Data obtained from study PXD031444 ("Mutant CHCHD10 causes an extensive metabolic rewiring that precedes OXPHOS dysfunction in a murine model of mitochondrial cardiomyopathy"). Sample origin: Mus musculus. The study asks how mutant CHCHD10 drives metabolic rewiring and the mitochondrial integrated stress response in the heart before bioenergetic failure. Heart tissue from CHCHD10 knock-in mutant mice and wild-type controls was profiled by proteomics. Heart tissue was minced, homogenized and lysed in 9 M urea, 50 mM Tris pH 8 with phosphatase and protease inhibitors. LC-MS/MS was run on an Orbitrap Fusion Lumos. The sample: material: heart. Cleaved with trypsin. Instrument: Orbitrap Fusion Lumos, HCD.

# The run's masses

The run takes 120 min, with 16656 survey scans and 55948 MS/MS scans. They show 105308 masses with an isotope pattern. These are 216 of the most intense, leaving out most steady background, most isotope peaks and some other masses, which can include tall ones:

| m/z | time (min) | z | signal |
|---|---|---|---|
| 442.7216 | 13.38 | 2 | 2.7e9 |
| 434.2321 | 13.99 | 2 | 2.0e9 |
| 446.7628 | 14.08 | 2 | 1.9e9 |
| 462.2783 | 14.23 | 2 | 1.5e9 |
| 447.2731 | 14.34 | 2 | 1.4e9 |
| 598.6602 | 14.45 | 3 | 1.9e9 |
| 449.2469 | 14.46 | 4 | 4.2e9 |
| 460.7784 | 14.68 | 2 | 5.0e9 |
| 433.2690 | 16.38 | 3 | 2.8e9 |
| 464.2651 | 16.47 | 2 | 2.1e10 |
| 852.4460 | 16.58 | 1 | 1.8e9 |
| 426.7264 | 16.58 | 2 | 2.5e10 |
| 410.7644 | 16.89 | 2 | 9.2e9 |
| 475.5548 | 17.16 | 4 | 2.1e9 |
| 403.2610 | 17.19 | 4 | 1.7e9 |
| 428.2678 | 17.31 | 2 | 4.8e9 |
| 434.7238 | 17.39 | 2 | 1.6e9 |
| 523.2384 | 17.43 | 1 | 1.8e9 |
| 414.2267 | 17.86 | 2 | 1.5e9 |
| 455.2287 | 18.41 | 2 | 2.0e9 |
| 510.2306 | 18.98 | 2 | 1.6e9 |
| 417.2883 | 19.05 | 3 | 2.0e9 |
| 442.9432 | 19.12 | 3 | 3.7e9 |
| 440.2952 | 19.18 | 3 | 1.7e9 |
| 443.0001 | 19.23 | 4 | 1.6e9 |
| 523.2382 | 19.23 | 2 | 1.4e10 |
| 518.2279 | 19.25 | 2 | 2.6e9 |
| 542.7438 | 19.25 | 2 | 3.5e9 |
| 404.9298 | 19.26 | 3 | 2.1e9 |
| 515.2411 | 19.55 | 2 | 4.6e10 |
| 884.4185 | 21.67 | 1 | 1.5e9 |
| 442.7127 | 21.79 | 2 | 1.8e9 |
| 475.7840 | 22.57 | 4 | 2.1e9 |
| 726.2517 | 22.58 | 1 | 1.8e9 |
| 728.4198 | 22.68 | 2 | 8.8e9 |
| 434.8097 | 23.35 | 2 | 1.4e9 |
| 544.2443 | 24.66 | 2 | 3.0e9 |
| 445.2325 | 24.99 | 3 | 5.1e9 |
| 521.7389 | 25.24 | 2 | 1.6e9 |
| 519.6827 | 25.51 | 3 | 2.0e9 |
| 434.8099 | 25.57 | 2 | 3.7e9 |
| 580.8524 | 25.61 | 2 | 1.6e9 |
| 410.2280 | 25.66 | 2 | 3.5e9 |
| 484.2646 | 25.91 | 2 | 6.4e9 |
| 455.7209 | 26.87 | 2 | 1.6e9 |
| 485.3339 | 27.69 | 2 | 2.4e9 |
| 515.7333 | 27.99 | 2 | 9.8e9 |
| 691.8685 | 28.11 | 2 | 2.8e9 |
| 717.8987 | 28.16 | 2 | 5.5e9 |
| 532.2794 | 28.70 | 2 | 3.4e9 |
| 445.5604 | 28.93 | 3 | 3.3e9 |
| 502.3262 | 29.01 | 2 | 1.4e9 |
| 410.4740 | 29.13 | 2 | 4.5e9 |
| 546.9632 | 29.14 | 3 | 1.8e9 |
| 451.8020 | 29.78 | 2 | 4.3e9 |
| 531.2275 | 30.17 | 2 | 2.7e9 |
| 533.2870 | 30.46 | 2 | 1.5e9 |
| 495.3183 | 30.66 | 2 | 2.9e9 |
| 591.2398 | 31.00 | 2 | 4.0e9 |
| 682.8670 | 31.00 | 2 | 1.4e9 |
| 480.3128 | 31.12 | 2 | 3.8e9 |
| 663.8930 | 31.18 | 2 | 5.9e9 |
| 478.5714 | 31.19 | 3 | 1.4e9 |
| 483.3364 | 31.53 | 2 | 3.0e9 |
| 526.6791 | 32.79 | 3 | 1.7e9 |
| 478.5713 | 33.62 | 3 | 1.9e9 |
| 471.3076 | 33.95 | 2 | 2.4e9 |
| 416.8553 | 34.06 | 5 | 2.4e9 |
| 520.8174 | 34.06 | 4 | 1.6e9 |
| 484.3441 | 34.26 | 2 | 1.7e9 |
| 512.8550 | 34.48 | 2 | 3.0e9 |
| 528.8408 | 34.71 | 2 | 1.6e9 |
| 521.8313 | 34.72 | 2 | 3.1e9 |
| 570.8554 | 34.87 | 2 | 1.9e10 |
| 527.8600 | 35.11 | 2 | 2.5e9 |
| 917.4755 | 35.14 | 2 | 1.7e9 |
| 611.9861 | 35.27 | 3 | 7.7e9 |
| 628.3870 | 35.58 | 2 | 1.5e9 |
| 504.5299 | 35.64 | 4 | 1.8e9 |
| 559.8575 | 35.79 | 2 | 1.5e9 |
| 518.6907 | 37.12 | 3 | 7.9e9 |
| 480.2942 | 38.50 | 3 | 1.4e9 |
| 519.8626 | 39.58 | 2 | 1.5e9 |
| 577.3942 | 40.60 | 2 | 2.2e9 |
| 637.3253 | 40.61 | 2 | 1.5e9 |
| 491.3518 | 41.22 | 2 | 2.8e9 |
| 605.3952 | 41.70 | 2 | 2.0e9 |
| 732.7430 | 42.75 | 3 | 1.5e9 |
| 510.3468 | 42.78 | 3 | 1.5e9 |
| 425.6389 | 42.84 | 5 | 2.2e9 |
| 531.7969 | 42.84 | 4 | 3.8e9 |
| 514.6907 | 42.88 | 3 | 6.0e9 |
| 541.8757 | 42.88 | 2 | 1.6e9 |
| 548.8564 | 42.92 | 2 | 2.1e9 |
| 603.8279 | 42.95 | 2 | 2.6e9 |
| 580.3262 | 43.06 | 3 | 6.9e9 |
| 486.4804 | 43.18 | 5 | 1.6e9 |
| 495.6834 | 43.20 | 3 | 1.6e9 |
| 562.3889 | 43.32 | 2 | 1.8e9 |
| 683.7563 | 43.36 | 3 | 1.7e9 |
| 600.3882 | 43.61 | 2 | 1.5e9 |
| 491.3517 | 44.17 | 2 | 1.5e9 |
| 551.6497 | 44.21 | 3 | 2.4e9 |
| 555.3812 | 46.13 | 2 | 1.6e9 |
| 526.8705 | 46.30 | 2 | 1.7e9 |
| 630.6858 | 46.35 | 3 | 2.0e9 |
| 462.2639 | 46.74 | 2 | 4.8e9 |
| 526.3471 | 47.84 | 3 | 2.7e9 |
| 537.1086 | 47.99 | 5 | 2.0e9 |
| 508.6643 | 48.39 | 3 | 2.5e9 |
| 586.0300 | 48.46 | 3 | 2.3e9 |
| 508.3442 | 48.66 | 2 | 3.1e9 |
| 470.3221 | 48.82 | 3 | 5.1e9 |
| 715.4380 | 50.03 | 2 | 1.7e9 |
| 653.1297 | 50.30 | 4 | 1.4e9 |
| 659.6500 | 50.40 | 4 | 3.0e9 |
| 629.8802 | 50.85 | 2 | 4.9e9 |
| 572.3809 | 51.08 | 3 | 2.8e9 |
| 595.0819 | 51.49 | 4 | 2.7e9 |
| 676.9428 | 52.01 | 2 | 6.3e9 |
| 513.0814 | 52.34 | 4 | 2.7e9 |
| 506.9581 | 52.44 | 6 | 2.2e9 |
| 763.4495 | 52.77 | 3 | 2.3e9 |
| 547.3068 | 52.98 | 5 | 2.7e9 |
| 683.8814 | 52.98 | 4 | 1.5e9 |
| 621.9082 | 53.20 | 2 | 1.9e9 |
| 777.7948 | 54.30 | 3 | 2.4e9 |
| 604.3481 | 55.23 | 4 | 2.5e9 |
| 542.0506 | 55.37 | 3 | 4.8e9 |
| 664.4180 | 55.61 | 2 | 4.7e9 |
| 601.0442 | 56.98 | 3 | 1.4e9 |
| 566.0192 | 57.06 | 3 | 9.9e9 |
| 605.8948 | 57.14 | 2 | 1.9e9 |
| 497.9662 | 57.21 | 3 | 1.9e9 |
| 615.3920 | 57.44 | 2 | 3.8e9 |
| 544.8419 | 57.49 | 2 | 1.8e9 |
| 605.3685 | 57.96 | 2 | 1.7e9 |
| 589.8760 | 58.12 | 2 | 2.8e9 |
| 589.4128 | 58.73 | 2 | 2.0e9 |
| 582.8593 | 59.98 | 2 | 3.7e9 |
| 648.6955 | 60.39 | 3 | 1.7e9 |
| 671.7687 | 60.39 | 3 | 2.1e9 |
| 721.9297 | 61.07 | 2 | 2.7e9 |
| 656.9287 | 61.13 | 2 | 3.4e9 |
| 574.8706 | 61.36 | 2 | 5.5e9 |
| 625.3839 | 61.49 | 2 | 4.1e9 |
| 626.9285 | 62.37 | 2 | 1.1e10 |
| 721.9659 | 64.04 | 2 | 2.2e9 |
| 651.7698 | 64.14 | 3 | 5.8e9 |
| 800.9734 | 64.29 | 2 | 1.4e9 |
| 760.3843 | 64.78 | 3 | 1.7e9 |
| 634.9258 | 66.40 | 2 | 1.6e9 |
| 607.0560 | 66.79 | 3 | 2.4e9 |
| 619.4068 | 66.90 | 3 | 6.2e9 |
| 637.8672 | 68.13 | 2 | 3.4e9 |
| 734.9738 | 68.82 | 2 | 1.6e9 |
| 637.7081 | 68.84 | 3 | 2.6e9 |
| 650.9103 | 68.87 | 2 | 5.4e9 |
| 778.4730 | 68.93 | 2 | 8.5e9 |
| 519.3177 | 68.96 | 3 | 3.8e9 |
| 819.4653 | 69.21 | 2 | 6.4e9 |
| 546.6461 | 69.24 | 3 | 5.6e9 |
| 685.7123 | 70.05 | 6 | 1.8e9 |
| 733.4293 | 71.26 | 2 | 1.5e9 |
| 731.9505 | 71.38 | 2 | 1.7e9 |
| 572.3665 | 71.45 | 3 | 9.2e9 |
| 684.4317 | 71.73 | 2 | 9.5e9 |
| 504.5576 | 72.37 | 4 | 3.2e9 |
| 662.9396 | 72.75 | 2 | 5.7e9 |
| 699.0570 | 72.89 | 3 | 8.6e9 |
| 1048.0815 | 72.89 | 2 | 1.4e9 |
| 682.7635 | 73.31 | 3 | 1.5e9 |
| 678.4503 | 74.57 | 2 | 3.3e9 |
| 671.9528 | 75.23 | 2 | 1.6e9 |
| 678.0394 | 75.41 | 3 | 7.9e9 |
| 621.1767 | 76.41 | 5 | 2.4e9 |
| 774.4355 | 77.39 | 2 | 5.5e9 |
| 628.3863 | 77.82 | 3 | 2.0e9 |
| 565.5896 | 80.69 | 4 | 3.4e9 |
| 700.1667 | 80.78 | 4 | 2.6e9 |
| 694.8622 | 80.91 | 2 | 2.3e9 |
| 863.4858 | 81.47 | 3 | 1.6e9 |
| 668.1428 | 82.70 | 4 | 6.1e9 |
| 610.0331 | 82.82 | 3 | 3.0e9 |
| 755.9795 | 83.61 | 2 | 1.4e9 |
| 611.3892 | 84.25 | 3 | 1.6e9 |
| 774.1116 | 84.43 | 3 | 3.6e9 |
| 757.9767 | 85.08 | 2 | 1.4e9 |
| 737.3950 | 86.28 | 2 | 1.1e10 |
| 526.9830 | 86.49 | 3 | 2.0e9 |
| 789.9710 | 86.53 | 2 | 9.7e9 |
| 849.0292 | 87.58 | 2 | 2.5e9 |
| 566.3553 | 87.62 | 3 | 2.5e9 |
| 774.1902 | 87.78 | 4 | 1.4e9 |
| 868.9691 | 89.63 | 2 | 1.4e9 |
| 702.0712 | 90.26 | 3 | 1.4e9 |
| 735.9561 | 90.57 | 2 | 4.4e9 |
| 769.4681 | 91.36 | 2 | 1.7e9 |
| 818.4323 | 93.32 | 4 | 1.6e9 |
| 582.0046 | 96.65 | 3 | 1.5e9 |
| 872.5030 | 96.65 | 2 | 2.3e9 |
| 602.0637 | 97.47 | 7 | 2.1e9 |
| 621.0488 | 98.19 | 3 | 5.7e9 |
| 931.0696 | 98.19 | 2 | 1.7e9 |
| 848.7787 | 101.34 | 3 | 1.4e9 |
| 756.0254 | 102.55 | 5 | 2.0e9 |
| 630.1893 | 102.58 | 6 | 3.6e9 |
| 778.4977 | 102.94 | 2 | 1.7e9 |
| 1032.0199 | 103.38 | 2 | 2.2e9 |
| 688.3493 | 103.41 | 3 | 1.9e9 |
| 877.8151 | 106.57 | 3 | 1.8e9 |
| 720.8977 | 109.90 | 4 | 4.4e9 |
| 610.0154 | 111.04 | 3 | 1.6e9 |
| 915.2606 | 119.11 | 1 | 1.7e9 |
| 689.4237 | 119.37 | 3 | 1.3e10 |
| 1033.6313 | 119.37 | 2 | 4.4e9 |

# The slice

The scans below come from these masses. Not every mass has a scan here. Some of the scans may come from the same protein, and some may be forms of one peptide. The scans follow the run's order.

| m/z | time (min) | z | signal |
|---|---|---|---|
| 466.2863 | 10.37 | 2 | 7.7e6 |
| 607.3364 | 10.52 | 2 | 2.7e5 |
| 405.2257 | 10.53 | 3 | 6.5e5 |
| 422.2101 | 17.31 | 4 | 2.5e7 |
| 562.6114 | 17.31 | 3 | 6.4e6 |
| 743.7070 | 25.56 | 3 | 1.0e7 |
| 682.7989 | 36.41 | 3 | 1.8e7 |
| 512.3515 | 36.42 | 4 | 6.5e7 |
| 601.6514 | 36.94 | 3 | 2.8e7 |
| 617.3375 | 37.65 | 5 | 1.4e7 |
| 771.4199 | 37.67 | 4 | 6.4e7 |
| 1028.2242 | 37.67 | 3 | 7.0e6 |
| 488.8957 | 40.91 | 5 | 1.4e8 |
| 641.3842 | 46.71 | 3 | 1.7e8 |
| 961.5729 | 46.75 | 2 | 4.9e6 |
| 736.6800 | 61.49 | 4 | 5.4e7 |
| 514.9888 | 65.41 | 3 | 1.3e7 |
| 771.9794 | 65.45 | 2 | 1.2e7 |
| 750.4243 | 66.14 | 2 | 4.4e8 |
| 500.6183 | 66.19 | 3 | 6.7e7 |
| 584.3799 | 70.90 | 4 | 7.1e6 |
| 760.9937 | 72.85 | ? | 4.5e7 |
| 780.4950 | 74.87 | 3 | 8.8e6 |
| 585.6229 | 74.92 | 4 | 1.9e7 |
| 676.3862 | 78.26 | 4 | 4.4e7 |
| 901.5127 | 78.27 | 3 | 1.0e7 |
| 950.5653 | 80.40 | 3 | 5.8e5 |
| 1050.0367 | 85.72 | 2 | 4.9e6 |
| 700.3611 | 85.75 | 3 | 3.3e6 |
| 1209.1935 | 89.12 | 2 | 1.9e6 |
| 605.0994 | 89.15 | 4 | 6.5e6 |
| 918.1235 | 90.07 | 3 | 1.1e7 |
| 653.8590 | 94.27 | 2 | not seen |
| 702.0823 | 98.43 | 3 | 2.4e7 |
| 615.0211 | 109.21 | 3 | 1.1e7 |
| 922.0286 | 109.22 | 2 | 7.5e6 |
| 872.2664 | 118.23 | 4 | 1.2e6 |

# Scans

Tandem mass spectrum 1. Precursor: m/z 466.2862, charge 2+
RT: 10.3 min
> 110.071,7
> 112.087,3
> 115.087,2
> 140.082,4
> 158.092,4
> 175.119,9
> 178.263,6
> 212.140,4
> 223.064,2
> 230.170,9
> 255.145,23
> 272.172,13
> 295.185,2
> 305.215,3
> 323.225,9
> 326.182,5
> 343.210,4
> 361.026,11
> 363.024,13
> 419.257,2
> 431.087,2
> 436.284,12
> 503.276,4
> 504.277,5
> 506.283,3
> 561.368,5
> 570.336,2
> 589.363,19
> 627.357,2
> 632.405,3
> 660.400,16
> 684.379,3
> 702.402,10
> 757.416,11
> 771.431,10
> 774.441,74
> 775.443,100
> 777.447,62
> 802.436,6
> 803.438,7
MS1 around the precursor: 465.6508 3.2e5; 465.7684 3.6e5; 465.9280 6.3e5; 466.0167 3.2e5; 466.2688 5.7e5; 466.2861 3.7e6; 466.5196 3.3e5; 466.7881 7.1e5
Ranked matches:
#1 (+304.21)-GGLGAPR (0.70)
#2 (+304.21)-GGGIAPR (0.10)
Fragment assignments, taking the likeliest candidate:
immonium R-NH3: 112.087
y1-NH3: 158.092
y1: 175.119
y2-NH3: 255.145
y2: 272.172
tag ion: 305.215
y3-NH3: 326.182
y3: 343.210
b2: 419.257
a4: 561.368
y6: 570.336
b4: 589.363
a5: 632.405
b5: 660.400

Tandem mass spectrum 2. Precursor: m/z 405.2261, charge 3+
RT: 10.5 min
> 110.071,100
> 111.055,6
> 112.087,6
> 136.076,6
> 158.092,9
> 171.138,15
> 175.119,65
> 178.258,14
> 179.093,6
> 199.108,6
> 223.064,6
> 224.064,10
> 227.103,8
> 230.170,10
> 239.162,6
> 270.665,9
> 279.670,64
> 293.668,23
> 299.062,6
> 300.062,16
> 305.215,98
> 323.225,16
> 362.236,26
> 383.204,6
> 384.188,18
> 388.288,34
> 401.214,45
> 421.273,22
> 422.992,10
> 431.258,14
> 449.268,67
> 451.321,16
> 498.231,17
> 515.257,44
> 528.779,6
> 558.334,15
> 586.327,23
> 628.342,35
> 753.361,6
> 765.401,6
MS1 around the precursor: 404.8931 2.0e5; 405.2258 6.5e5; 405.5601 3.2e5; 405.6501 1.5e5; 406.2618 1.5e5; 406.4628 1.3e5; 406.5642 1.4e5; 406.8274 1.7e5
Ranked matches:
#1 (+304.21)-GSHLNPER (0.99)
From: Alanine--tRNA ligase, mitochondrial (Aars2, Q14CH7)
Fragment assignments:
immonium H: 110.071
immonium R-NH3: 112.087
y1-NH3: 158.092
y1: 175.119
internal PE-CO: 199.108
internal PE: 227.103
b3(2+): 293.668
tag ion: 305.215
b1: 362.236
y6(2+): 383.204
y3-NH3: 384.188
y3: 401.214
a2: 421.273
b2-H2O: 431.258
b2: 449.268
y4-NH3: 498.231
y4: 515.257
a3: 558.334
b3: 586.327
y5: 628.342
y6: 765.401

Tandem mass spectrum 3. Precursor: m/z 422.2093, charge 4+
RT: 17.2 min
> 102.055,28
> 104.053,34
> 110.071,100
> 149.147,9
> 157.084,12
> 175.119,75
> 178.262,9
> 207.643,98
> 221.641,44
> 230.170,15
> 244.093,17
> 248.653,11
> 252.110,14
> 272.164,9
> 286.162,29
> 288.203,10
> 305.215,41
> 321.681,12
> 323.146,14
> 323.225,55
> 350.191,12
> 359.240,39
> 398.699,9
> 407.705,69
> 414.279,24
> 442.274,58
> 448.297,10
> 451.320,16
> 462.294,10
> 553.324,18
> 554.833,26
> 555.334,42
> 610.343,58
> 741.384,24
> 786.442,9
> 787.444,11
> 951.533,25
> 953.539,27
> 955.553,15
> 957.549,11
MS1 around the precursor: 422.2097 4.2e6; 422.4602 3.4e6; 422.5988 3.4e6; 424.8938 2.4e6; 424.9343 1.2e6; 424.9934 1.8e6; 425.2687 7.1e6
Ranked matches:
#1 (+304.21)-HEAGDMMGGHAIR (0.99)
From: Cathepsin B (Ctsb, P10605)
Fragment assignments:
immonium E: 102.055
immonium M: 104.053
immonium H: 110.071
y1: 175.119
b1(2+): 221.641
internal AGD: 244.093
y4(2+): 248.653
internal GGH: 252.110
b2(2+): 286.162
y2: 288.203
tag ion: 305.215
b3(2+): 321.681
internal GGHA: 323.146
b4(2+): 350.191
y3: 359.240
b5-H2O(2+): 398.699
b5(2+): 407.705
a1: 414.279
b1: 442.274
y5: 553.324
y6: 610.343
y7: 741.384

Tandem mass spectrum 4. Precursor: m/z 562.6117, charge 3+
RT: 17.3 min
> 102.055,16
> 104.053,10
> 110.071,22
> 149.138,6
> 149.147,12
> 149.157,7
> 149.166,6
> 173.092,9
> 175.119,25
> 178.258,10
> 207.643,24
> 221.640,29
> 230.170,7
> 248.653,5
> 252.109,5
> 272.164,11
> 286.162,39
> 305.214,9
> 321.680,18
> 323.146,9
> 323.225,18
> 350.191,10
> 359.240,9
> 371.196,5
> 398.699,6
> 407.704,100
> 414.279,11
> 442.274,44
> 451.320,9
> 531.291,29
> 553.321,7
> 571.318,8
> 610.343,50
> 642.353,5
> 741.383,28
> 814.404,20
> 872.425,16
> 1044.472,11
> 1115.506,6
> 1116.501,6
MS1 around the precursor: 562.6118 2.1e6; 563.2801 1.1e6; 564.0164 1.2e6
Same neutral mass as scan 3, at another charge and at about the same time. Shared peaks include scan 3's b4(2+), b5(2+), y1, y3, y4(2+), y5, y6 and y7.
Ranked matches:
#1 (+304.21)-HEAGDMMGGHAIR (0.99)
From: Cathepsin B (Ctsb, P10605)
Fragment assignments:
immonium E: 102.055
immonium M: 104.053
immonium H: 110.071
y1: 175.119
b1(2+): 221.640
y4(2+): 248.653
internal GGH: 252.109
b2(2+): 286.162
tag ion: 305.214
b3(2+): 321.680
internal GGHA: 323.146
b4(2+): 350.191
y3: 359.240
y7(2+): 371.196
b5-H2O(2+): 398.699
b5(2+): 407.704
a1: 414.279
b1: 442.274
y5: 553.321
b2: 571.318
y6: 610.343
b3: 642.353
y7: 741.383
b5: 814.404
y8: 872.425
y10: 1044.472
y11: 1115.506
y11 M+1: 1116.501

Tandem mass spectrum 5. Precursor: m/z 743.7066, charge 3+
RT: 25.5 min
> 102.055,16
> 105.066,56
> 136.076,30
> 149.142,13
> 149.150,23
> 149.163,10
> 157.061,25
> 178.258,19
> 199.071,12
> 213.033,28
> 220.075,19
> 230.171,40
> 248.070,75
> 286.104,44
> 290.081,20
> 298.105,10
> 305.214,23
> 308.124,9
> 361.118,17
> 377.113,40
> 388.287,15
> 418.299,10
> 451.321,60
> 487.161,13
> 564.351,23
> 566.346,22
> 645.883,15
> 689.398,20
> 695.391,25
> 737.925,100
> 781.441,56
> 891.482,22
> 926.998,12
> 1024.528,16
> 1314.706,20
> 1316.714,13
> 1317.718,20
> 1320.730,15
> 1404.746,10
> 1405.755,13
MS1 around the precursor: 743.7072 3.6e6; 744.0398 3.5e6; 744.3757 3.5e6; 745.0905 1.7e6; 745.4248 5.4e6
Ranked matches:
#1 SC(+57.02)EAGYSPSYK(+304.21)EDK(+304.21) (0.99)
From: Cathepsin B (Ctsb, P10605)
Fragment assignments:
immonium E: 102.055
immonium Y: 136.076
a2: 220.075
b2: 248.070
internal C(+57.02)E: 290.081
tag ion: 305.214
internal GYS: 308.124
internal C(+57.02)EA: 361.118
b3: 377.113
y1: 451.321
b5-H2O: 487.161
y4(2+): 564.351
y2: 566.346
y5(2+): 645.883
y6(2+): 689.398
y3: 695.391
y7(2+): 737.925
y8(2+): 781.441
y10(2+): 891.482
y11(2+): 926.998
internal PSYK(+304.21)ED: 1024.528

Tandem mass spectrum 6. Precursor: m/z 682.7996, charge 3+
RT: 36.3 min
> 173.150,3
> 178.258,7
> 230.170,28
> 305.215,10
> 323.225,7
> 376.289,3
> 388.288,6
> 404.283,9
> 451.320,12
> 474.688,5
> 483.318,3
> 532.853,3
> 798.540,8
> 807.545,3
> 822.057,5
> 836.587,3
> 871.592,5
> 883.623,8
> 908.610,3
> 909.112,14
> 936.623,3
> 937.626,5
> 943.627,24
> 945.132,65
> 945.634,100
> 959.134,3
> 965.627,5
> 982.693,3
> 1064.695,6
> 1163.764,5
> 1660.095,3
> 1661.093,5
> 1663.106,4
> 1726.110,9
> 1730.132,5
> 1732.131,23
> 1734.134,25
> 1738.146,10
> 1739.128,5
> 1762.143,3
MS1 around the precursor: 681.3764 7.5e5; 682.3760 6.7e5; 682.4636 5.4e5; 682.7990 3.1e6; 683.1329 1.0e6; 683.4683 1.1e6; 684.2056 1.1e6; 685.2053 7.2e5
Ranked matches:
#1 (+304.21)-VK(+304.21)EVVK(+304.21)K(+304.21) (0.99)
From: Heat shock protein HSP 90-beta (Hsp90ab1, P11499)
Fragment assignments:
tag ion: 305.215
a1: 376.289
b1: 404.283
y1: 451.320
b3(2+): 483.318
b4(2+): 532.853
b6(2+): 798.540
y6(2+): 822.057
b2: 836.587
y2: 883.623
a3: 937.626
b3: 965.627
y3: 982.693
b4: 1064.695
b5: 1163.764

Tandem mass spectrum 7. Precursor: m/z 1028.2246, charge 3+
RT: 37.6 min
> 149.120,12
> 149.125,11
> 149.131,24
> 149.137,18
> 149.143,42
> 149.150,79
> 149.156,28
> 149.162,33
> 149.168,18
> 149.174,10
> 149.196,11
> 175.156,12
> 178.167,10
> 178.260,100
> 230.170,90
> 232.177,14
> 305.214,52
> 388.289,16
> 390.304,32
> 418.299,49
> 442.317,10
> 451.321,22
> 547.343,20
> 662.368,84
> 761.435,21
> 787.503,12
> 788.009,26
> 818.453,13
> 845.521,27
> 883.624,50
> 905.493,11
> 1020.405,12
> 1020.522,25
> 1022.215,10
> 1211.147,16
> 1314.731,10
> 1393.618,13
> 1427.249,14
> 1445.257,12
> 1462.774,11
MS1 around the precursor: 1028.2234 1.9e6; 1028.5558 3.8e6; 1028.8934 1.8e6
Ranked matches:
#1 (+304.21)-IEDVGSDEEDDSGK(+304.21)DK(+304.21)K(+304.21) (0.99)
From: Heat shock protein HSP 90-beta (Hsp90ab1, P11499)
Fragment assignments:
tag ion: 305.214
a1: 390.304
b1: 418.299
y2(2+): 442.317
y1: 451.321
b2: 547.343
b3: 662.368
b4: 761.435
y6(2+): 788.009
b5: 818.453
y7(2+): 845.521
y2: 883.624
b6: 905.493
b7: 1020.522
p-H2O(3+): 1022.215
y14(2+): 1211.147
b10: 1393.618

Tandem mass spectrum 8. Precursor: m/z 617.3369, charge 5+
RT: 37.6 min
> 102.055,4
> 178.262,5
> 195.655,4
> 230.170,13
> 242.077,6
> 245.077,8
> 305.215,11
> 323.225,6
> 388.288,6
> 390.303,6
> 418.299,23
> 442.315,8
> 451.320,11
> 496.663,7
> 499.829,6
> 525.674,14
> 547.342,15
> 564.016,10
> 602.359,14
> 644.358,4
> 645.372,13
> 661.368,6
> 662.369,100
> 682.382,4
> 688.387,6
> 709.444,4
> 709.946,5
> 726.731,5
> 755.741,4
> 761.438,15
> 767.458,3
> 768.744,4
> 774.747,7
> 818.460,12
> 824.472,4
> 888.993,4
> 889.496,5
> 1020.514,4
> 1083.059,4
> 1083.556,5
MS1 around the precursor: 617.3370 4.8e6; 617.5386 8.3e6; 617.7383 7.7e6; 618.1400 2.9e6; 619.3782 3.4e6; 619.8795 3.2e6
Same neutral mass as scan 7, at another charge and at about the same time. The peaks in common include that scan's b1, b2, b3, b4, b5, b7, y1 and y2(2+).
Ranked matches:
#1 (+304.21)-IEDVGSDEEDDSGK(+304.21)DK(+304.21)K(+304.21) (0.99)
From: Heat shock protein HSP 90-beta (Hsp90ab1, P11499)
Fragment assignments:
immonium E: 102.055
internal ED: 245.077
tag ion: 305.215
a1: 390.303
b1: 418.299
y2(2+): 442.315
y1: 451.320
y5(3+): 496.663
y3(2+): 499.829
y6(3+): 525.674
b2: 547.342
y7(3+): 564.016
y8(3+): 602.359
b3-H2O: 644.358
y9(3+): 645.372
b3: 662.369
y10(3+): 688.387
y11(3+): 726.731
y12(3+): 755.741
b4: 761.438
y13(3+): 774.747
b5: 818.460
b7: 1020.514

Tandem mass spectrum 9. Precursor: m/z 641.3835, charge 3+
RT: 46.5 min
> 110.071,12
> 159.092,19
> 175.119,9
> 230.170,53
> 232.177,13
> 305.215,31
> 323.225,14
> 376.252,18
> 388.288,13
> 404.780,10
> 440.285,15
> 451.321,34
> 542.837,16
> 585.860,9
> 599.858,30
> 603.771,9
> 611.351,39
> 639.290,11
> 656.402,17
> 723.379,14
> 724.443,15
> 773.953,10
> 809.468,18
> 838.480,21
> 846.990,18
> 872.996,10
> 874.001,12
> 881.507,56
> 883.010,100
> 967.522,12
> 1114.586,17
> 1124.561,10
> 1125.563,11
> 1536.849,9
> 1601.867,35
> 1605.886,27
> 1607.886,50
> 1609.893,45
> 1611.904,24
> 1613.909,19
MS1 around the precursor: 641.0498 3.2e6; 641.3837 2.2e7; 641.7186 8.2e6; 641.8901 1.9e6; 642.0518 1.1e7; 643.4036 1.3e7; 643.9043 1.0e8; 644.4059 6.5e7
Ranked matches:
#1 (+304.21)-AK(+304.21)FENLC(+57.02)K(+304.21) (0.99)
From: Heat shock protein HSP 90-beta (Hsp90ab1, P11499)
Fragment assignments:
tag ion: 305.215
b1: 376.252
b2(2+): 404.780
y1: 451.321
b4(2+): 542.837
b5(2+): 599.858
y2: 611.351
b6(2+): 656.402
y7(2+): 773.953
y4: 838.480
y5: 967.522
y6: 1114.586

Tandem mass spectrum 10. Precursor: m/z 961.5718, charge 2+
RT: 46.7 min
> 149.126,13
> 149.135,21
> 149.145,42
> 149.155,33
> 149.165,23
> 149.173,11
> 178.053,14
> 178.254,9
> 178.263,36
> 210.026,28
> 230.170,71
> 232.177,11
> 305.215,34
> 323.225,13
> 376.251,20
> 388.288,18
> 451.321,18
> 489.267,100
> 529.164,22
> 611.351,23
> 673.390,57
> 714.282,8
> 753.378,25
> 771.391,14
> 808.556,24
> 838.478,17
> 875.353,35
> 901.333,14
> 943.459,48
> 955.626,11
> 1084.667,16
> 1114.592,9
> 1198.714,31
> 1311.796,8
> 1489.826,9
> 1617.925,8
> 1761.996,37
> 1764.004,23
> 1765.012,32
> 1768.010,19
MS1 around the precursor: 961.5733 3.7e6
Same neutral mass as scan 9, in a different charge state and at about the same time. The peaks in common include scan 9's b1, y1, y2, y4 and y6.
Ranked matches:
#1 (+304.21)-AK(+304.21)FENLC(+57.02)K(+304.21) (0.99)
From: Heat shock protein HSP 90-beta (Hsp90ab1, P11499)
Fragment assignments:
tag ion: 305.215
b1: 376.251
y1: 451.321
y2: 611.351
b2: 808.556
y4: 838.478
b3: 955.626
b4: 1084.667
y6: 1114.592
b5: 1198.714
b6: 1311.796

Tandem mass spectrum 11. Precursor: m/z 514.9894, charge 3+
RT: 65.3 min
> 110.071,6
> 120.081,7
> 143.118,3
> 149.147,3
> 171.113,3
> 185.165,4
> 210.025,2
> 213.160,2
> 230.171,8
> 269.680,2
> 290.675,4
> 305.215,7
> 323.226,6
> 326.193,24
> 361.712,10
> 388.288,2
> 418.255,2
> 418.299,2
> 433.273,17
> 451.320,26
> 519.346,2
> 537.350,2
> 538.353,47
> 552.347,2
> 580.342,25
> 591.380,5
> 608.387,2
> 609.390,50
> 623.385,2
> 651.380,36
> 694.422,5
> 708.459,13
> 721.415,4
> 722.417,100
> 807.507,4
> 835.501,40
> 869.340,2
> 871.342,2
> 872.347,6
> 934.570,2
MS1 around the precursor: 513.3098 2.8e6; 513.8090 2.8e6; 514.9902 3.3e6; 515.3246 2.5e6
Ranked matches:
#1 (+304.21)-QFAALVASK(+304.21) (0.99)
From: 26S proteasome non-ATPase regulatory subunit 1 (Psmd1, Q3TXS7)
Fragment assignments:
immonium F: 120.081
internal VA-CO: 143.118
internal VA: 171.113
internal LV-CO: 185.165
internal LV: 213.160
y2(2+): 269.680
tag ion: 305.215
b1: 433.273
y1: 451.320
y2: 538.353
a2: 552.347
b2: 580.342
y3-H2O: 591.380
y3: 609.390
a3: 623.385
b3: 651.380
a4: 694.422
y4: 708.459
b4: 722.417
a5: 807.507
b5: 835.501
b6: 934.570

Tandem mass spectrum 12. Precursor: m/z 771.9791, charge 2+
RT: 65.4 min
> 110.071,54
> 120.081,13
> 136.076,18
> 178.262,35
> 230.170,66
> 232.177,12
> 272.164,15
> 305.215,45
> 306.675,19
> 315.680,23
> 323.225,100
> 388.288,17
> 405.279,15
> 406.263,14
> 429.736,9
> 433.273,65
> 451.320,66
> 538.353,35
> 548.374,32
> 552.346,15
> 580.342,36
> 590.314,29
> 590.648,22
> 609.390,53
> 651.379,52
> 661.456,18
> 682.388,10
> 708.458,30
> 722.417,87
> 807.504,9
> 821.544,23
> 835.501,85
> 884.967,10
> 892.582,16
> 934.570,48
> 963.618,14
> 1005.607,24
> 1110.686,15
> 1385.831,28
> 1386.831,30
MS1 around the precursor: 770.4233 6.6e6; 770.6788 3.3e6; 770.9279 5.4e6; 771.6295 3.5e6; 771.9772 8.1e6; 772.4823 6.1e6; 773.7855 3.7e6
The same neutral mass as scan 11, in a different charge state and at about the same time. The peaks in common include that scan's b3, b4, b5, b6, y1, y2, y3 and y4.
Ranked matches:
#1 (+304.21)-QFAALVASK(+304.21) (0.99)
From: 26S proteasome non-ATPase regulatory subunit 1 (Psmd1, Q3TXS7)
Fragment assignments:
immonium F: 120.081
tag ion: 305.215
a1: 405.279
b1: 433.273
y1: 451.320
y2: 538.353
a2: 552.346
b2: 580.342
y3: 609.390
b3: 651.379
y4: 708.458
b4: 722.417
a5: 807.504
y5: 821.544
b5: 835.501
y6: 892.582
b6: 934.570
y7: 963.618
b7: 1005.607
y8: 1110.686

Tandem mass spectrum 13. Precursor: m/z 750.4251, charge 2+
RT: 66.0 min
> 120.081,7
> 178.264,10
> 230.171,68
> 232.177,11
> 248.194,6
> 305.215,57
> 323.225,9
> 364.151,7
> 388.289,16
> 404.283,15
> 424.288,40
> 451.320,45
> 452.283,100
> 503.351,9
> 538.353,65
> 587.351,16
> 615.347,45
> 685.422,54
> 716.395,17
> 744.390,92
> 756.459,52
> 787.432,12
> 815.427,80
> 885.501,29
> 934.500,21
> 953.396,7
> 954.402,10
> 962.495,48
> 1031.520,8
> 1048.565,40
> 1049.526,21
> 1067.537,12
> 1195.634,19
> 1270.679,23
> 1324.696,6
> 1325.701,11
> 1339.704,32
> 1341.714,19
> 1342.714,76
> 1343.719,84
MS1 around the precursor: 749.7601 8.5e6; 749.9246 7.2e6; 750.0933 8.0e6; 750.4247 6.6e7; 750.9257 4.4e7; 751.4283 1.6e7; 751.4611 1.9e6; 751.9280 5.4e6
Ranked matches:
#1 (+304.21)-FYEAFSK(+304.21) (0.99)
From: Heat shock protein HSP 90-beta (Hsp90ab1, P11499)
Fragment assignments:
immonium F: 120.081
tag ion: 305.215
internal YEA: 364.151
a1: 424.288
y1: 451.320
b1: 452.283
y2: 538.353
a2: 587.351
b2: 615.347
y3: 685.422
a3: 716.395
b3: 744.390
y4: 756.459
a4: 787.432
b4: 815.427
y5: 885.501
a5: 934.500
b5: 962.495
b6-H2O: 1031.520
y6: 1048.565
b6: 1049.526

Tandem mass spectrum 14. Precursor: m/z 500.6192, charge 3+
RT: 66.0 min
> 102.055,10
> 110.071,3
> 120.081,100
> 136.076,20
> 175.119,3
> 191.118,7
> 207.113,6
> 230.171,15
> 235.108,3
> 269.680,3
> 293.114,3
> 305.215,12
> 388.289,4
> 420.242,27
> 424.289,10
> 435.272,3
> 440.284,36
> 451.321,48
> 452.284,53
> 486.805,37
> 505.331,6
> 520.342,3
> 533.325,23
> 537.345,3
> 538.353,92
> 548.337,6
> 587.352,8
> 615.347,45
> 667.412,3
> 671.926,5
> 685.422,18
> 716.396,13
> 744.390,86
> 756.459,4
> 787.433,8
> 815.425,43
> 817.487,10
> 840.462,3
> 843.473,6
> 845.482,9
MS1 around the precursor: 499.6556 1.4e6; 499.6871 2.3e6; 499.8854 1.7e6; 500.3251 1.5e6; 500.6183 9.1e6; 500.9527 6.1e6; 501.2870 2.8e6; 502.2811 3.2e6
The same neutral mass as scan 13, at another charge and at about the same time. Recurring here: scan 13's b1, b2, b3, b4, y1, y2, y3 and y4.
Ranked matches:
#1 (+304.21)-FYEAFSK(+304.21) (0.99)
From: Heat shock protein HSP 90-beta (Hsp90ab1, P11499)
Fragment assignments:
immonium E: 102.055
immonium F: 120.081
immonium Y: 136.076
internal FS-CO: 207.113
internal FS: 235.108
y2(2+): 269.680
internal YE: 293.114
tag ion: 305.215
a1: 424.289
y1: 451.321
b1: 452.284
y2-H2O: 520.342
y2: 538.353
a2: 587.352
b2: 615.347
y3-H2O: 667.412
y3: 685.422
a3: 716.396
b3: 744.390
y4: 756.459
a4: 787.433
b4: 815.425

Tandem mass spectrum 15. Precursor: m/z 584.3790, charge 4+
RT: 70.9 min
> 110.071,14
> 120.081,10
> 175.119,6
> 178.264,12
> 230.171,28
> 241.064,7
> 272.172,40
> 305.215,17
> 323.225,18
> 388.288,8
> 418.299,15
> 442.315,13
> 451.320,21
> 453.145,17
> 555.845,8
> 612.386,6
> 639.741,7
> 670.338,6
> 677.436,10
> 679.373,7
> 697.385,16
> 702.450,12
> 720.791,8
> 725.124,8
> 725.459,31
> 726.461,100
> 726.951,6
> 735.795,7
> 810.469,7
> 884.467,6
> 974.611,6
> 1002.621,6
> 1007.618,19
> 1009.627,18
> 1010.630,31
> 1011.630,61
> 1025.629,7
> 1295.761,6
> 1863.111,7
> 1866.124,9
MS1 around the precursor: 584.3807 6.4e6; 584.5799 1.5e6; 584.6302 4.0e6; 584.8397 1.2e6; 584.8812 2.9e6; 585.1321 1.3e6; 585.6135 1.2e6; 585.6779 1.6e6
Ranked matches:
#1 (+304.21)-LMK(+304.21)EILDK(+304.21)K(+304.21) (0.90)
From: Heat shock protein HSP 90-beta (Hsp90ab1, P11499)
Fragment assignments:
tag ion: 305.215
b1: 418.299
y2(2+): 442.315
y1: 451.320
b4(2+): 555.845
b5(2+): 612.386
y8(3+): 639.741
y6(2+): 677.436

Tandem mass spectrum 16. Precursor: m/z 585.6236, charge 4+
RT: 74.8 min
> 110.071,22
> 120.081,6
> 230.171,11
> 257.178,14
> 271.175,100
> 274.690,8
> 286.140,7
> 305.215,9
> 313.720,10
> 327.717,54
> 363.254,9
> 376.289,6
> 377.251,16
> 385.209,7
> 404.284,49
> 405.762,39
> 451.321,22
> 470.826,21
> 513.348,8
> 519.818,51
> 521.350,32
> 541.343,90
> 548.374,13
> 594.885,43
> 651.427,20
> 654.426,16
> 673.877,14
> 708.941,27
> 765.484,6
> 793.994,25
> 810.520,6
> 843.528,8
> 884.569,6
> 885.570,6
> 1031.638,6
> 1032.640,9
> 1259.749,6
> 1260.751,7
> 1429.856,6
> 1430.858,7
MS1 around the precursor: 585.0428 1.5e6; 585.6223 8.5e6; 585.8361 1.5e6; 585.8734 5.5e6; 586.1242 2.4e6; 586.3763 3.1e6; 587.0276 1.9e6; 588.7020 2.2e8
Ranked matches:
#1 (+304.21)-VHLVGIDIFTGK(+304.21)K(+304.21) (0.99)
From: Ptms protein (Ptms, Q66JR8) (or a close relative)
Fragment assignments:
immonium H: 110.071
immonium F: 120.081
b2(2+): 271.175
internal GID: 286.140
tag ion: 305.215
b3(2+): 327.717
a1: 376.289
b4(2+): 377.251
internal VGID: 385.209
b1: 404.284
b5(2+): 405.762
y1: 451.321
y3(2+): 470.826
a2: 513.348
b7(2+): 519.818
y4(2+): 521.350
b2: 541.343
y5(2+): 594.885
y6(2+): 651.427
b3: 654.426
y7(2+): 708.941
y8(2+): 765.484
y9(2+): 793.994
b5: 810.520
y10(2+): 843.528

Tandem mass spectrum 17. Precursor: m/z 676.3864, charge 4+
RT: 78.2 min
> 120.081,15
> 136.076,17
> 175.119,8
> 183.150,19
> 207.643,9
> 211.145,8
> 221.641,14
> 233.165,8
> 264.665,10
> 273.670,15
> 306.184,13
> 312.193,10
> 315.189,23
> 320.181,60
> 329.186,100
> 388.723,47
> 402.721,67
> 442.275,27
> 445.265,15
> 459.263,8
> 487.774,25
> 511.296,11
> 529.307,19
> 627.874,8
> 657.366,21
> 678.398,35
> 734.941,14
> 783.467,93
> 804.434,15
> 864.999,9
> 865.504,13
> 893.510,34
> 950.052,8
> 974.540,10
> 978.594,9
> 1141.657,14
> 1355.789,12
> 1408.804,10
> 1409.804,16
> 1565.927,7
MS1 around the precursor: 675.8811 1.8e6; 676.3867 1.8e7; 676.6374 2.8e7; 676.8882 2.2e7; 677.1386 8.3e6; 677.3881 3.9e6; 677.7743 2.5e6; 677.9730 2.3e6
Ranked matches:
#1 (+304.21)-HSQFIGYPITLYLEK(+304.21)ER (0.99)
From: Heat shock protein HSP 90-beta (Hsp90ab1, P11499)
Fragment assignments:
immonium F: 120.081
immonium Y: 136.076
y1: 175.119
internal PI-CO: 183.150
internal PI: 211.145
b1(2+): 221.641
internal PIT: 312.193
b3-H2O(2+): 320.181
b3(2+): 329.186
b4(2+): 402.721
b1: 442.275
b5(2+): 459.263
b6(2+): 487.774
b2-H2O: 511.296
b2: 529.307
y7(2+): 627.874
b3: 657.366
y8(2+): 678.398
y9(2+): 734.941
y10(2+): 783.467
b4: 804.434
y11(2+): 864.999
y4: 865.504
y12(2+): 893.510
y13(2+): 950.052
b6: 974.540
y5: 978.594
y6: 1141.657
y8: 1355.789
y10: 1565.927

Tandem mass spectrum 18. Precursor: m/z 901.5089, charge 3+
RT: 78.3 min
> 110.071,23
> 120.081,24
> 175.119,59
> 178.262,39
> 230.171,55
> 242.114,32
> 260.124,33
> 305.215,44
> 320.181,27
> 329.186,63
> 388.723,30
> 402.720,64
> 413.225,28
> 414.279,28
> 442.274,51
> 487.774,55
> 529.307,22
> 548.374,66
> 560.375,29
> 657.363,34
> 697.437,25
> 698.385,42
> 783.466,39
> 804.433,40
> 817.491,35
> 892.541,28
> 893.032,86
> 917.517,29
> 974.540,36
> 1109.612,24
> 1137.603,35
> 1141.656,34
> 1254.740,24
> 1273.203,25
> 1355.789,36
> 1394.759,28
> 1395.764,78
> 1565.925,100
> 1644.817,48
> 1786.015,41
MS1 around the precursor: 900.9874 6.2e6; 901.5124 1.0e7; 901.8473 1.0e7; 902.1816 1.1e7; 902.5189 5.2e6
Same neutral mass as scan 17, in a different charge state and at about the same time. Shared peaks include that scan's b4(2+), b6, b6(2+), y1, y6, y8, y10 and y10(2+).
Ranked matches:
#1 (+304.21)-HSQFIGYPITLYLEK(+304.21)ER (0.99)
From: Heat shock protein HSP 90-beta (Hsp90ab1, P11499)
Fragment assignments:
immonium H: 110.071
immonium F: 120.081
y1: 175.119
tag ion: 305.215
b3-H2O(2+): 320.181
b3(2+): 329.186
b4(2+): 402.720
a1: 414.279
b1: 442.274
b6(2+): 487.774
b2: 529.307
b3: 657.363
y10(2+): 783.466
b4: 804.433
b5: 917.517
b6: 974.540
a7: 1109.612
b7: 1137.603
y6: 1141.656
y7: 1254.740
y8: 1355.789
y10: 1565.925
y12: 1786.015

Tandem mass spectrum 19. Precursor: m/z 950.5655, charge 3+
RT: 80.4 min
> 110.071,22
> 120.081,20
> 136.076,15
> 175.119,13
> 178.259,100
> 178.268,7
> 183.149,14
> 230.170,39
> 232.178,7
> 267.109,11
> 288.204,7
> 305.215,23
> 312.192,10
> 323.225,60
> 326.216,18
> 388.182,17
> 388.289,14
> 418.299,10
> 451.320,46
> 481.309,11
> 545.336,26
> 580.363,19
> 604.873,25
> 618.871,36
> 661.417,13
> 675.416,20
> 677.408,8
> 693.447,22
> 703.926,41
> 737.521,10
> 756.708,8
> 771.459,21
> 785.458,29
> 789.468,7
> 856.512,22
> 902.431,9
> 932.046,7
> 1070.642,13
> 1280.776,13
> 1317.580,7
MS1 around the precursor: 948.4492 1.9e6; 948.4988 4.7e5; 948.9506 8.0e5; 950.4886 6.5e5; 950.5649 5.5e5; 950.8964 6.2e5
Ranked matches:
#1 (+304.21)-K(+304.21)HSQFIGYPITLYLEK(+304.21) (0.99)
From: Heat shock protein HSP 90-beta (Hsp90ab1, P11499)
Fragment assignments:
immonium H: 110.071
immonium F: 120.081
immonium Y: 136.076
tag ion: 305.215
internal PIT: 312.192
y1: 451.320
b3(2+): 481.309
b4(2+): 545.336
y2: 580.363
b5(2+): 618.871
b6(2+): 675.416
y3: 693.447
b7(2+): 703.926
b1: 737.521
b8(2+): 785.458
y4: 856.512
b11-H2O(2+): 932.046
y6: 1070.642
y8: 1280.776

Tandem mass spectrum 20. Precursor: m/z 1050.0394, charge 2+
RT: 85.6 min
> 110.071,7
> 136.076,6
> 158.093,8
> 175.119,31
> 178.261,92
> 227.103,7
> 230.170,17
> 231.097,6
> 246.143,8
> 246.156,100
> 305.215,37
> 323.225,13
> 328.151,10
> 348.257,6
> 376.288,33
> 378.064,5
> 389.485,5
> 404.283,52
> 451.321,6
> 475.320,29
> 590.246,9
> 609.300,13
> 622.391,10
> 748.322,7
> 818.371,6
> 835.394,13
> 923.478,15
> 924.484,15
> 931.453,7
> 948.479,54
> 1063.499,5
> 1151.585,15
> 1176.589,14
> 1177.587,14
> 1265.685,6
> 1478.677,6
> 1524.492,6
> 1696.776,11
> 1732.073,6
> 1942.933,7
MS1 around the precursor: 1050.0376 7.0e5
Ranked matches:
#1 (+304.21)-VAFGEDIDLPETFDAR (0.99)
From: Cathepsin B (Ctsb, P10605)
Fragment assignments:
y1-NH3: 158.093
y1: 175.119
internal PE: 227.103
internal ET: 231.097
y2: 246.156
tag ion: 305.215
internal PET: 328.151
a1: 376.288
b1: 404.283
b2: 475.320
internal PETFD: 590.246
y5: 609.300
b3: 622.391
y7-NH3: 818.371
y7: 835.394
b6: 923.478
b6 M+1: 924.484
y8-NH3: 931.453
y8: 948.479
y9: 1063.499
b8: 1151.585
y10: 1176.589
y10 M+1: 1177.587

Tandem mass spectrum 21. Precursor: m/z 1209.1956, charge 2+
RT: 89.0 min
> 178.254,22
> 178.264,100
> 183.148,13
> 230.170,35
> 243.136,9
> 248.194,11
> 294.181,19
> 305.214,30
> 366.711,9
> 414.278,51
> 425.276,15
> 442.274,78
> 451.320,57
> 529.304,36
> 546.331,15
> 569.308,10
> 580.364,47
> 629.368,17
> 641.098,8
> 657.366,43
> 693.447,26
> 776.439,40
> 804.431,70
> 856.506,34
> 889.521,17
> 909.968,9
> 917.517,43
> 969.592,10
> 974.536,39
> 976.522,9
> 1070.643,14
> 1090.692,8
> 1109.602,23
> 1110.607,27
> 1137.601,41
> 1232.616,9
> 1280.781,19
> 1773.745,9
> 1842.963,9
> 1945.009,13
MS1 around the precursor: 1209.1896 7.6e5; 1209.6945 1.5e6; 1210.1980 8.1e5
Relative to scan 18, the neutral mass is about 285.13 Da lighter. Shared peaks include scan 18's b1, b2, b3, b4, b5, b6 and b7. Moved by the same mass: that scan's y7 to 969.592 (y5 here), y8 to 1070.643 (y6 here), y10 to 1280.781 (y8 here).
Ranked matches:
#1 (+304.21)-HSQFIGYPITLYLEK(+304.21) (0.99)
From: Heat shock protein HSP 90-beta (Hsp90ab1, P11499)
Fragment assignments:
internal LE: 243.136
tag ion: 305.214
a1: 414.278
internal PITL: 425.276
b1: 442.274
y1: 451.320
b2: 529.304
b7(2+): 569.308
y2: 580.364
a3: 629.368
b3: 657.366
y3: 693.447
a4: 776.439
b4: 804.431
y4: 856.506
a5: 889.521
b5: 917.517
y5: 969.592
b6: 974.536
y6: 1070.643
a7: 1109.602
a7 M+1: 1110.607
b7: 1137.601
y8: 1280.781

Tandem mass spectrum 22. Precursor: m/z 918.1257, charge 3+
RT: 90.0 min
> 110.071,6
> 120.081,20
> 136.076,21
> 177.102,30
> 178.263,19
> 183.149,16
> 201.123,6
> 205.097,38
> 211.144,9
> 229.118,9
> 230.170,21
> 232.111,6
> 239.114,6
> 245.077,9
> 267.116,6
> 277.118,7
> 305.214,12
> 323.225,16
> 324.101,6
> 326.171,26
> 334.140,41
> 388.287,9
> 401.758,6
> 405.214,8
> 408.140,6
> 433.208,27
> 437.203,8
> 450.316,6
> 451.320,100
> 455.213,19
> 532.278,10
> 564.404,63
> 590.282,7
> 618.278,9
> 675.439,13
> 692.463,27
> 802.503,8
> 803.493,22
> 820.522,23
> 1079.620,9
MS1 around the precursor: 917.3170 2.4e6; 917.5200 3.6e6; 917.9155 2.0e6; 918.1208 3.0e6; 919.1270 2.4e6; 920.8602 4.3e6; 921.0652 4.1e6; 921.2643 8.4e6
Ranked matches:
#1 GFEVVYMTEPIDEYC(+57.02)VQQLK(+304.21) (0.90)
From: Heat shock protein HSP 90-beta (Hsp90ab1, P11499)
Fragment assignments:
immonium F: 120.081
immonium Y: 136.076
a2: 177.102
internal PI-CO: 183.149
internal EV-CO: 201.123
b2: 205.097
internal PI: 211.144
internal EV: 229.118
internal DE: 245.077
internal FE: 277.118
tag ion: 305.214
internal YC(+57.02): 324.101
internal PID: 326.171
b3: 334.140
a4: 405.214
internal DEY: 408.140
b4: 433.208
y1: 451.320
internal EPID: 455.213
b5: 532.278
y2: 564.404
internal PIDEY: 618.278
y3-NH3: 675.439
y3: 692.463
y4-NH3: 803.493
y4: 820.522
y6: 1079.620

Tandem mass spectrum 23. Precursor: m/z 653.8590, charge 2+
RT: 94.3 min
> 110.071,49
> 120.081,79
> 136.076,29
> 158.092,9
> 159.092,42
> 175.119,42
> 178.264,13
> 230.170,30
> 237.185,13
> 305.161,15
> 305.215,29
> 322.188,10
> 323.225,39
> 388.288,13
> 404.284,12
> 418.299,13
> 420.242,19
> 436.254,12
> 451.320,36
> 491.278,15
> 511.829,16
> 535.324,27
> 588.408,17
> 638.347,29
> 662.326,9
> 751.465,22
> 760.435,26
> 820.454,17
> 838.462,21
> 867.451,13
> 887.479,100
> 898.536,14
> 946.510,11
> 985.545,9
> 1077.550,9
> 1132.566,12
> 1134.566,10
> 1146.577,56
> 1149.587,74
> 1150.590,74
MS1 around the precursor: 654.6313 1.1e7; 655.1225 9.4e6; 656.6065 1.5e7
Ranked matches:
#1 (+304.21)-DAFLSFFR (0.99)
From: Alanine--tRNA ligase, mitochondrial (Aars2, Q14CH7)
Fragment assignments:
immonium F: 120.081
y1-NH3: 158.092
y1: 175.119
y2-NH3: 305.161
tag ion: 305.215
y2: 322.188
b1: 420.242
b2: 491.278
b3: 638.347
b5-H2O: 820.454
b5: 838.462
y7: 887.479

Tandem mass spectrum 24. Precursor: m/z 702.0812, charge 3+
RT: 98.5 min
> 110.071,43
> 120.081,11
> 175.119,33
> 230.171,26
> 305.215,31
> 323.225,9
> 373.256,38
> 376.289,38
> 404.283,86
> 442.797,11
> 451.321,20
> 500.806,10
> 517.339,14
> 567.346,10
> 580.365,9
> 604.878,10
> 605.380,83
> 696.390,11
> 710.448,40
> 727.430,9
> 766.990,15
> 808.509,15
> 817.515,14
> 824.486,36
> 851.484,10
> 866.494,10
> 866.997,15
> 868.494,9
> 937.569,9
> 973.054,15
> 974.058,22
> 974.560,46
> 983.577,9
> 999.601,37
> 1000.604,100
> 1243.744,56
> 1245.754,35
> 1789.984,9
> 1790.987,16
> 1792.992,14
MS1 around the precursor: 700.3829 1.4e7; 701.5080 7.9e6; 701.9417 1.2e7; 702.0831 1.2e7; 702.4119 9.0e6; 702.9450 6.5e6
Ranked matches:
#1 (+304.21)-VYEFLDK(+304.21)LDVVR (0.99)
From: 26S proteasome non-ATPase regulatory subunit 3 (Psmd3, P14685)
Fragment assignments:
immonium F: 120.081
y1: 175.119
tag ion: 305.215
y3: 373.256
a1: 376.289
b1: 404.283
y6(2+): 517.339
b2: 567.346
b3: 696.390
b9(2+): 866.494
b9(2+) M+1: 866.997

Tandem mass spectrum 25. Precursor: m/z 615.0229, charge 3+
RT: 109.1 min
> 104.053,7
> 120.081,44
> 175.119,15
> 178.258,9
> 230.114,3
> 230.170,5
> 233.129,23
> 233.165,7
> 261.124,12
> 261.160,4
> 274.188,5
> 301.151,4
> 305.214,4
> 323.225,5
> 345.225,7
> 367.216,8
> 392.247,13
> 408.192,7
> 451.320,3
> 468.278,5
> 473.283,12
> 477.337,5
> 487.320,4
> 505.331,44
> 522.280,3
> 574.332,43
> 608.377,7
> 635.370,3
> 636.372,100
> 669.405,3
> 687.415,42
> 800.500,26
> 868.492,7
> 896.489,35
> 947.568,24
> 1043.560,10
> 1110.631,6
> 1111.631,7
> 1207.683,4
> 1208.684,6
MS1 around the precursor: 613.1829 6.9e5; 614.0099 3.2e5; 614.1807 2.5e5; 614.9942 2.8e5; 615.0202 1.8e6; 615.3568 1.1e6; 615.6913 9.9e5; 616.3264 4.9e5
Ranked matches:
#1 (+304.21)-SLMPYFLLTQAVR (0.99)
From: 26S proteasome non-ATPase regulatory subunit 3 (Psmd3, P14685)
Fragment assignments:
immonium M: 104.053
immonium F: 120.081
y1: 175.119
internal TQ: 230.114
internal PY-CO: 233.129
internal FL-CO: 233.165
internal PY: 261.124
internal FL: 261.160
y2: 274.188
internal TQA: 301.151
tag ion: 305.214
y3: 345.225
b1: 392.247
internal PYF: 408.192
y4: 473.283
a2: 477.337
b2-H2O: 487.320
b2: 505.331
y5: 574.332
a3: 608.377
b3: 636.372
y6-H2O: 669.405
y6: 687.415
y7: 800.500
a5: 868.492
b5: 896.489
y8: 947.568
b6: 1043.560
y9: 1110.631
y9 M+1: 1111.631
y10: 1207.683
y10 M+1: 1208.684

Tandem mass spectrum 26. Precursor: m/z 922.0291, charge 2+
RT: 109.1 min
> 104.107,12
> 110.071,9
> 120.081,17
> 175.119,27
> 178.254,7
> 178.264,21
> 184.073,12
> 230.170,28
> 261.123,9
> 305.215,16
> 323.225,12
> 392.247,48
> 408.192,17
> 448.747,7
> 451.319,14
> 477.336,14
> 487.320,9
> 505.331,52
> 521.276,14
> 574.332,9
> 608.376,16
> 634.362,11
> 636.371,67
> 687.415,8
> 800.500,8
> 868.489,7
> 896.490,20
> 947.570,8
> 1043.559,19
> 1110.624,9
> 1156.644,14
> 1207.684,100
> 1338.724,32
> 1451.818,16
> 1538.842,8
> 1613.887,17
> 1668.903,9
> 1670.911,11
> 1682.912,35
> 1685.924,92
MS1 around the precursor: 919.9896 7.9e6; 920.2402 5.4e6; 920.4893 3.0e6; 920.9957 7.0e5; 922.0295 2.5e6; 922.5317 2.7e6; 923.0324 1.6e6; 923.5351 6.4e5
Same neutral mass as scan 25, at another charge and at about the same time. Shared peaks include scan 25's b6, y1, y5, y6, y7, y8, y9 and y10.
Ranked matches:
#1 (+304.21)-SLMPYFLLTQAVR (0.99)
From: 26S proteasome non-ATPase regulatory subunit 3 (Psmd3, P14685)
Fragment assignments:
immonium F: 120.081
y1: 175.119
internal PY: 261.123
tag ion: 305.215
b1: 392.247
internal PYF: 408.192
a2: 477.336
b2-H2O: 487.320
b2: 505.331
internal PYFL: 521.276
y5: 574.332
a3: 608.376
internal PYFLL: 634.362
b3: 636.371
y6: 687.415
y7: 800.500
a5: 868.489
b5: 896.490
y8: 947.570
b6: 1043.559
y9: 1110.624
b7: 1156.644
y10: 1207.684
y11: 1338.724
y12: 1451.818

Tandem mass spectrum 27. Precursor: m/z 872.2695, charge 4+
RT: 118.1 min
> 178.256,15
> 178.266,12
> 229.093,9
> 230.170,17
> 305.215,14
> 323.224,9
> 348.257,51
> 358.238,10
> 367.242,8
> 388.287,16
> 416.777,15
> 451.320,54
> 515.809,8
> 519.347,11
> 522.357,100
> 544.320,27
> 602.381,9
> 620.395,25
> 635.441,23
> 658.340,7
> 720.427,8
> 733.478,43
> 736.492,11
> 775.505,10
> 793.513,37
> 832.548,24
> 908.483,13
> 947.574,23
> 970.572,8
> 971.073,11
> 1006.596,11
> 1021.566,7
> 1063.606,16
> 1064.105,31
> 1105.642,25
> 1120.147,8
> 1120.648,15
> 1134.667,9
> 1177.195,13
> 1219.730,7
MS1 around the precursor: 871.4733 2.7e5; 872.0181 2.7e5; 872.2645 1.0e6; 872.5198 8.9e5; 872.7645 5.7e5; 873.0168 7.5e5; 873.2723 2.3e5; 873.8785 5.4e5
Ranked matches:
#1 (+304.21)-TLTIVDTGIGMTK(+304.21)ADLINNLGTIAK(+304.21) (0.50)
#2 (+304.21)-TLTLVDTGIGMTK(+304.21)ADLINNLGTIAK(+304.21) (0.50)
From: Heat shock protein HSP 90-beta (Hsp90ab1, P11499) (or a close relative)
Fragment assignments, taking the likeliest candidate:
internal NN: 229.093
tag ion: 305.215
y1: 451.320
b2: 519.347
y2: 522.357
b3-H2O: 602.381
b3: 620.395
y3: 635.441
b4: 733.478
y4: 736.492
y5-H2O: 775.505
y5: 793.513
b5: 832.548
b6: 947.574
b13(2+): 970.572
b13(2+) M+1: 971.073
b15(2+): 1063.606
b15(2+) M+1: 1064.105
b8: 1105.642
b16(2+): 1120.147
b16(2+) M+1: 1120.648
y18(2+): 1219.730

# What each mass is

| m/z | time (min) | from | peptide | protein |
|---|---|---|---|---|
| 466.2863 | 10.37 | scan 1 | (+304.21)-GGLGAPR (uncertain) | - |
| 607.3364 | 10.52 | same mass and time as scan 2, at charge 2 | (+304.21)-GSHLNPER | Aars2 |
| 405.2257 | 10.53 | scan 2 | (+304.21)-GSHLNPER | Aars2 |
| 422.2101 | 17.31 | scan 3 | (+304.21)-HEAGDMMGGHAIR | Ctsb |
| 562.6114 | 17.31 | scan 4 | (+304.21)-HEAGDMMGGHAIR | Ctsb |
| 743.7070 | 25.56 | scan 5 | SC(+57.02)EAGYSPSYK(+304.21)EDK(+304.21) | Ctsb |
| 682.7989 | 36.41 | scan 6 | (+304.21)-VK(+304.21)EVVK(+304.21)K(+304.21) | Hsp90ab1 |
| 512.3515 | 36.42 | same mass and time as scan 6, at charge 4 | (+304.21)-VK(+304.21)EVVK(+304.21)K(+304.21) | Hsp90ab1 |
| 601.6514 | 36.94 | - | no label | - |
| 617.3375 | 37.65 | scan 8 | (+304.21)-IEDVGSDEEDDSGK(+304.21)DK(+304.21)K(+304.21) | Hsp90ab1 |
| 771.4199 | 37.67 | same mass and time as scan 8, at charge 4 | (+304.21)-IEDVGSDEEDDSGK(+304.21)DK(+304.21)K(+304.21) | Hsp90ab1 |
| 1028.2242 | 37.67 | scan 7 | (+304.21)-IEDVGSDEEDDSGK(+304.21)DK(+304.21)K(+304.21) | Hsp90ab1 |
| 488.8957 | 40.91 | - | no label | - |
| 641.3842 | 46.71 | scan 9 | (+304.21)-AK(+304.21)FENLC(+57.02)K(+304.21) | Hsp90ab1 |
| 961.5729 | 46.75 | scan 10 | (+304.21)-AK(+304.21)FENLC(+57.02)K(+304.21) | Hsp90ab1 |
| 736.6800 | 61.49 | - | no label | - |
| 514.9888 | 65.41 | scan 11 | (+304.21)-QFAALVASK(+304.21) | Psmd1 |
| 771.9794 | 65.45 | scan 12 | (+304.21)-QFAALVASK(+304.21) | Psmd1 |
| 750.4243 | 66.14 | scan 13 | (+304.21)-FYEAFSK(+304.21) | Hsp90ab1 |
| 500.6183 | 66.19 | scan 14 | (+304.21)-FYEAFSK(+304.21) | Hsp90ab1 |
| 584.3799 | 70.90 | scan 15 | (+304.21)-LMK(+304.21)EILDK(+304.21)K(+304.21) | Hsp90ab1 |
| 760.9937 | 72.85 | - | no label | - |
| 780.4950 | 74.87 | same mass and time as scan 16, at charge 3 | (+304.21)-VHLVGIDIFTGK(+304.21)K(+304.21) | Ptms (or a close relative) |
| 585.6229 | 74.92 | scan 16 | (+304.21)-VHLVGIDIFTGK(+304.21)K(+304.21) | Ptms (or a close relative) |
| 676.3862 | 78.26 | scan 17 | (+304.21)-HSQFIGYPITLYLEK(+304.21)ER | Hsp90ab1 |
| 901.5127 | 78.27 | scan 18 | (+304.21)-HSQFIGYPITLYLEK(+304.21)ER | Hsp90ab1 |
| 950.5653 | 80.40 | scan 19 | (+304.21)-K(+304.21)HSQFIGYPITLYLEK(+304.21) | Hsp90ab1 |
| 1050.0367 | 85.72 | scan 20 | (+304.21)-VAFGEDIDLPETFDAR | Ctsb |
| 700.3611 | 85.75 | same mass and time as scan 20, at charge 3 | (+304.21)-VAFGEDIDLPETFDAR | Ctsb |
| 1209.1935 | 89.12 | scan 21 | (+304.21)-HSQFIGYPITLYLEK(+304.21) | Hsp90ab1 |
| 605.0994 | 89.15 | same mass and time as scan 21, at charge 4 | (+304.21)-HSQFIGYPITLYLEK(+304.21) | Hsp90ab1 |
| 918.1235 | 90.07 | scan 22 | GFEVVYMTEPIDEYC(+57.02)VQQLK(+304.21) | Hsp90ab1 |
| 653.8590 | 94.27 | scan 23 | (+304.21)-DAFLSFFR | Aars2 |
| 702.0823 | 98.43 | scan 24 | (+304.21)-VYEFLDK(+304.21)LDVVR | Psmd3 |
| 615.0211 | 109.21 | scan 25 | (+304.21)-SLMPYFLLTQAVR | Psmd3 |
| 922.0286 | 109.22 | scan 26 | (+304.21)-SLMPYFLLTQAVR | Psmd3 |
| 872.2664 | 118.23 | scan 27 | (+304.21)-TLTIVDTGIGMTK(+304.21)ADLINNLGTIAK(+304.21) (I or L uncertain) | Hsp90ab1 (or a close relative) |

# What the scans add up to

- Scans 2 and 23: 2 peptides of Alanine--tRNA ligase, mitochondrial (Aars2, Q14CH7). These scans cover residues 39-46 and 649-656 of its 980 residues.
- Scans 3, 4, 5 and 20: 3 peptides of Cathepsin B (Ctsb, P10605). These scans cover residues 72-87, 210-223 and 269-281 of its 339 residues.
- Scans 6, 7, 8, 9, 10, 13, 14, 15, 17, 18, 19, 21, 22 and 27: 10 peptides of Heat shock protein HSP 90-beta (Hsp90ab1, P11499). These scans cover residues 83-107, 198-221, 250-266, 429-435, 507-526 and 558-574 of its 724 residues. 1 of the peptides could also come from a close relative.
- Scans 24, 25 and 26: 2 peptides of 26S proteasome non-ATPase regulatory subunit 3 (Psmd3, P14685). These scans cover residues 213-224 and 352-364 of its 530 residues.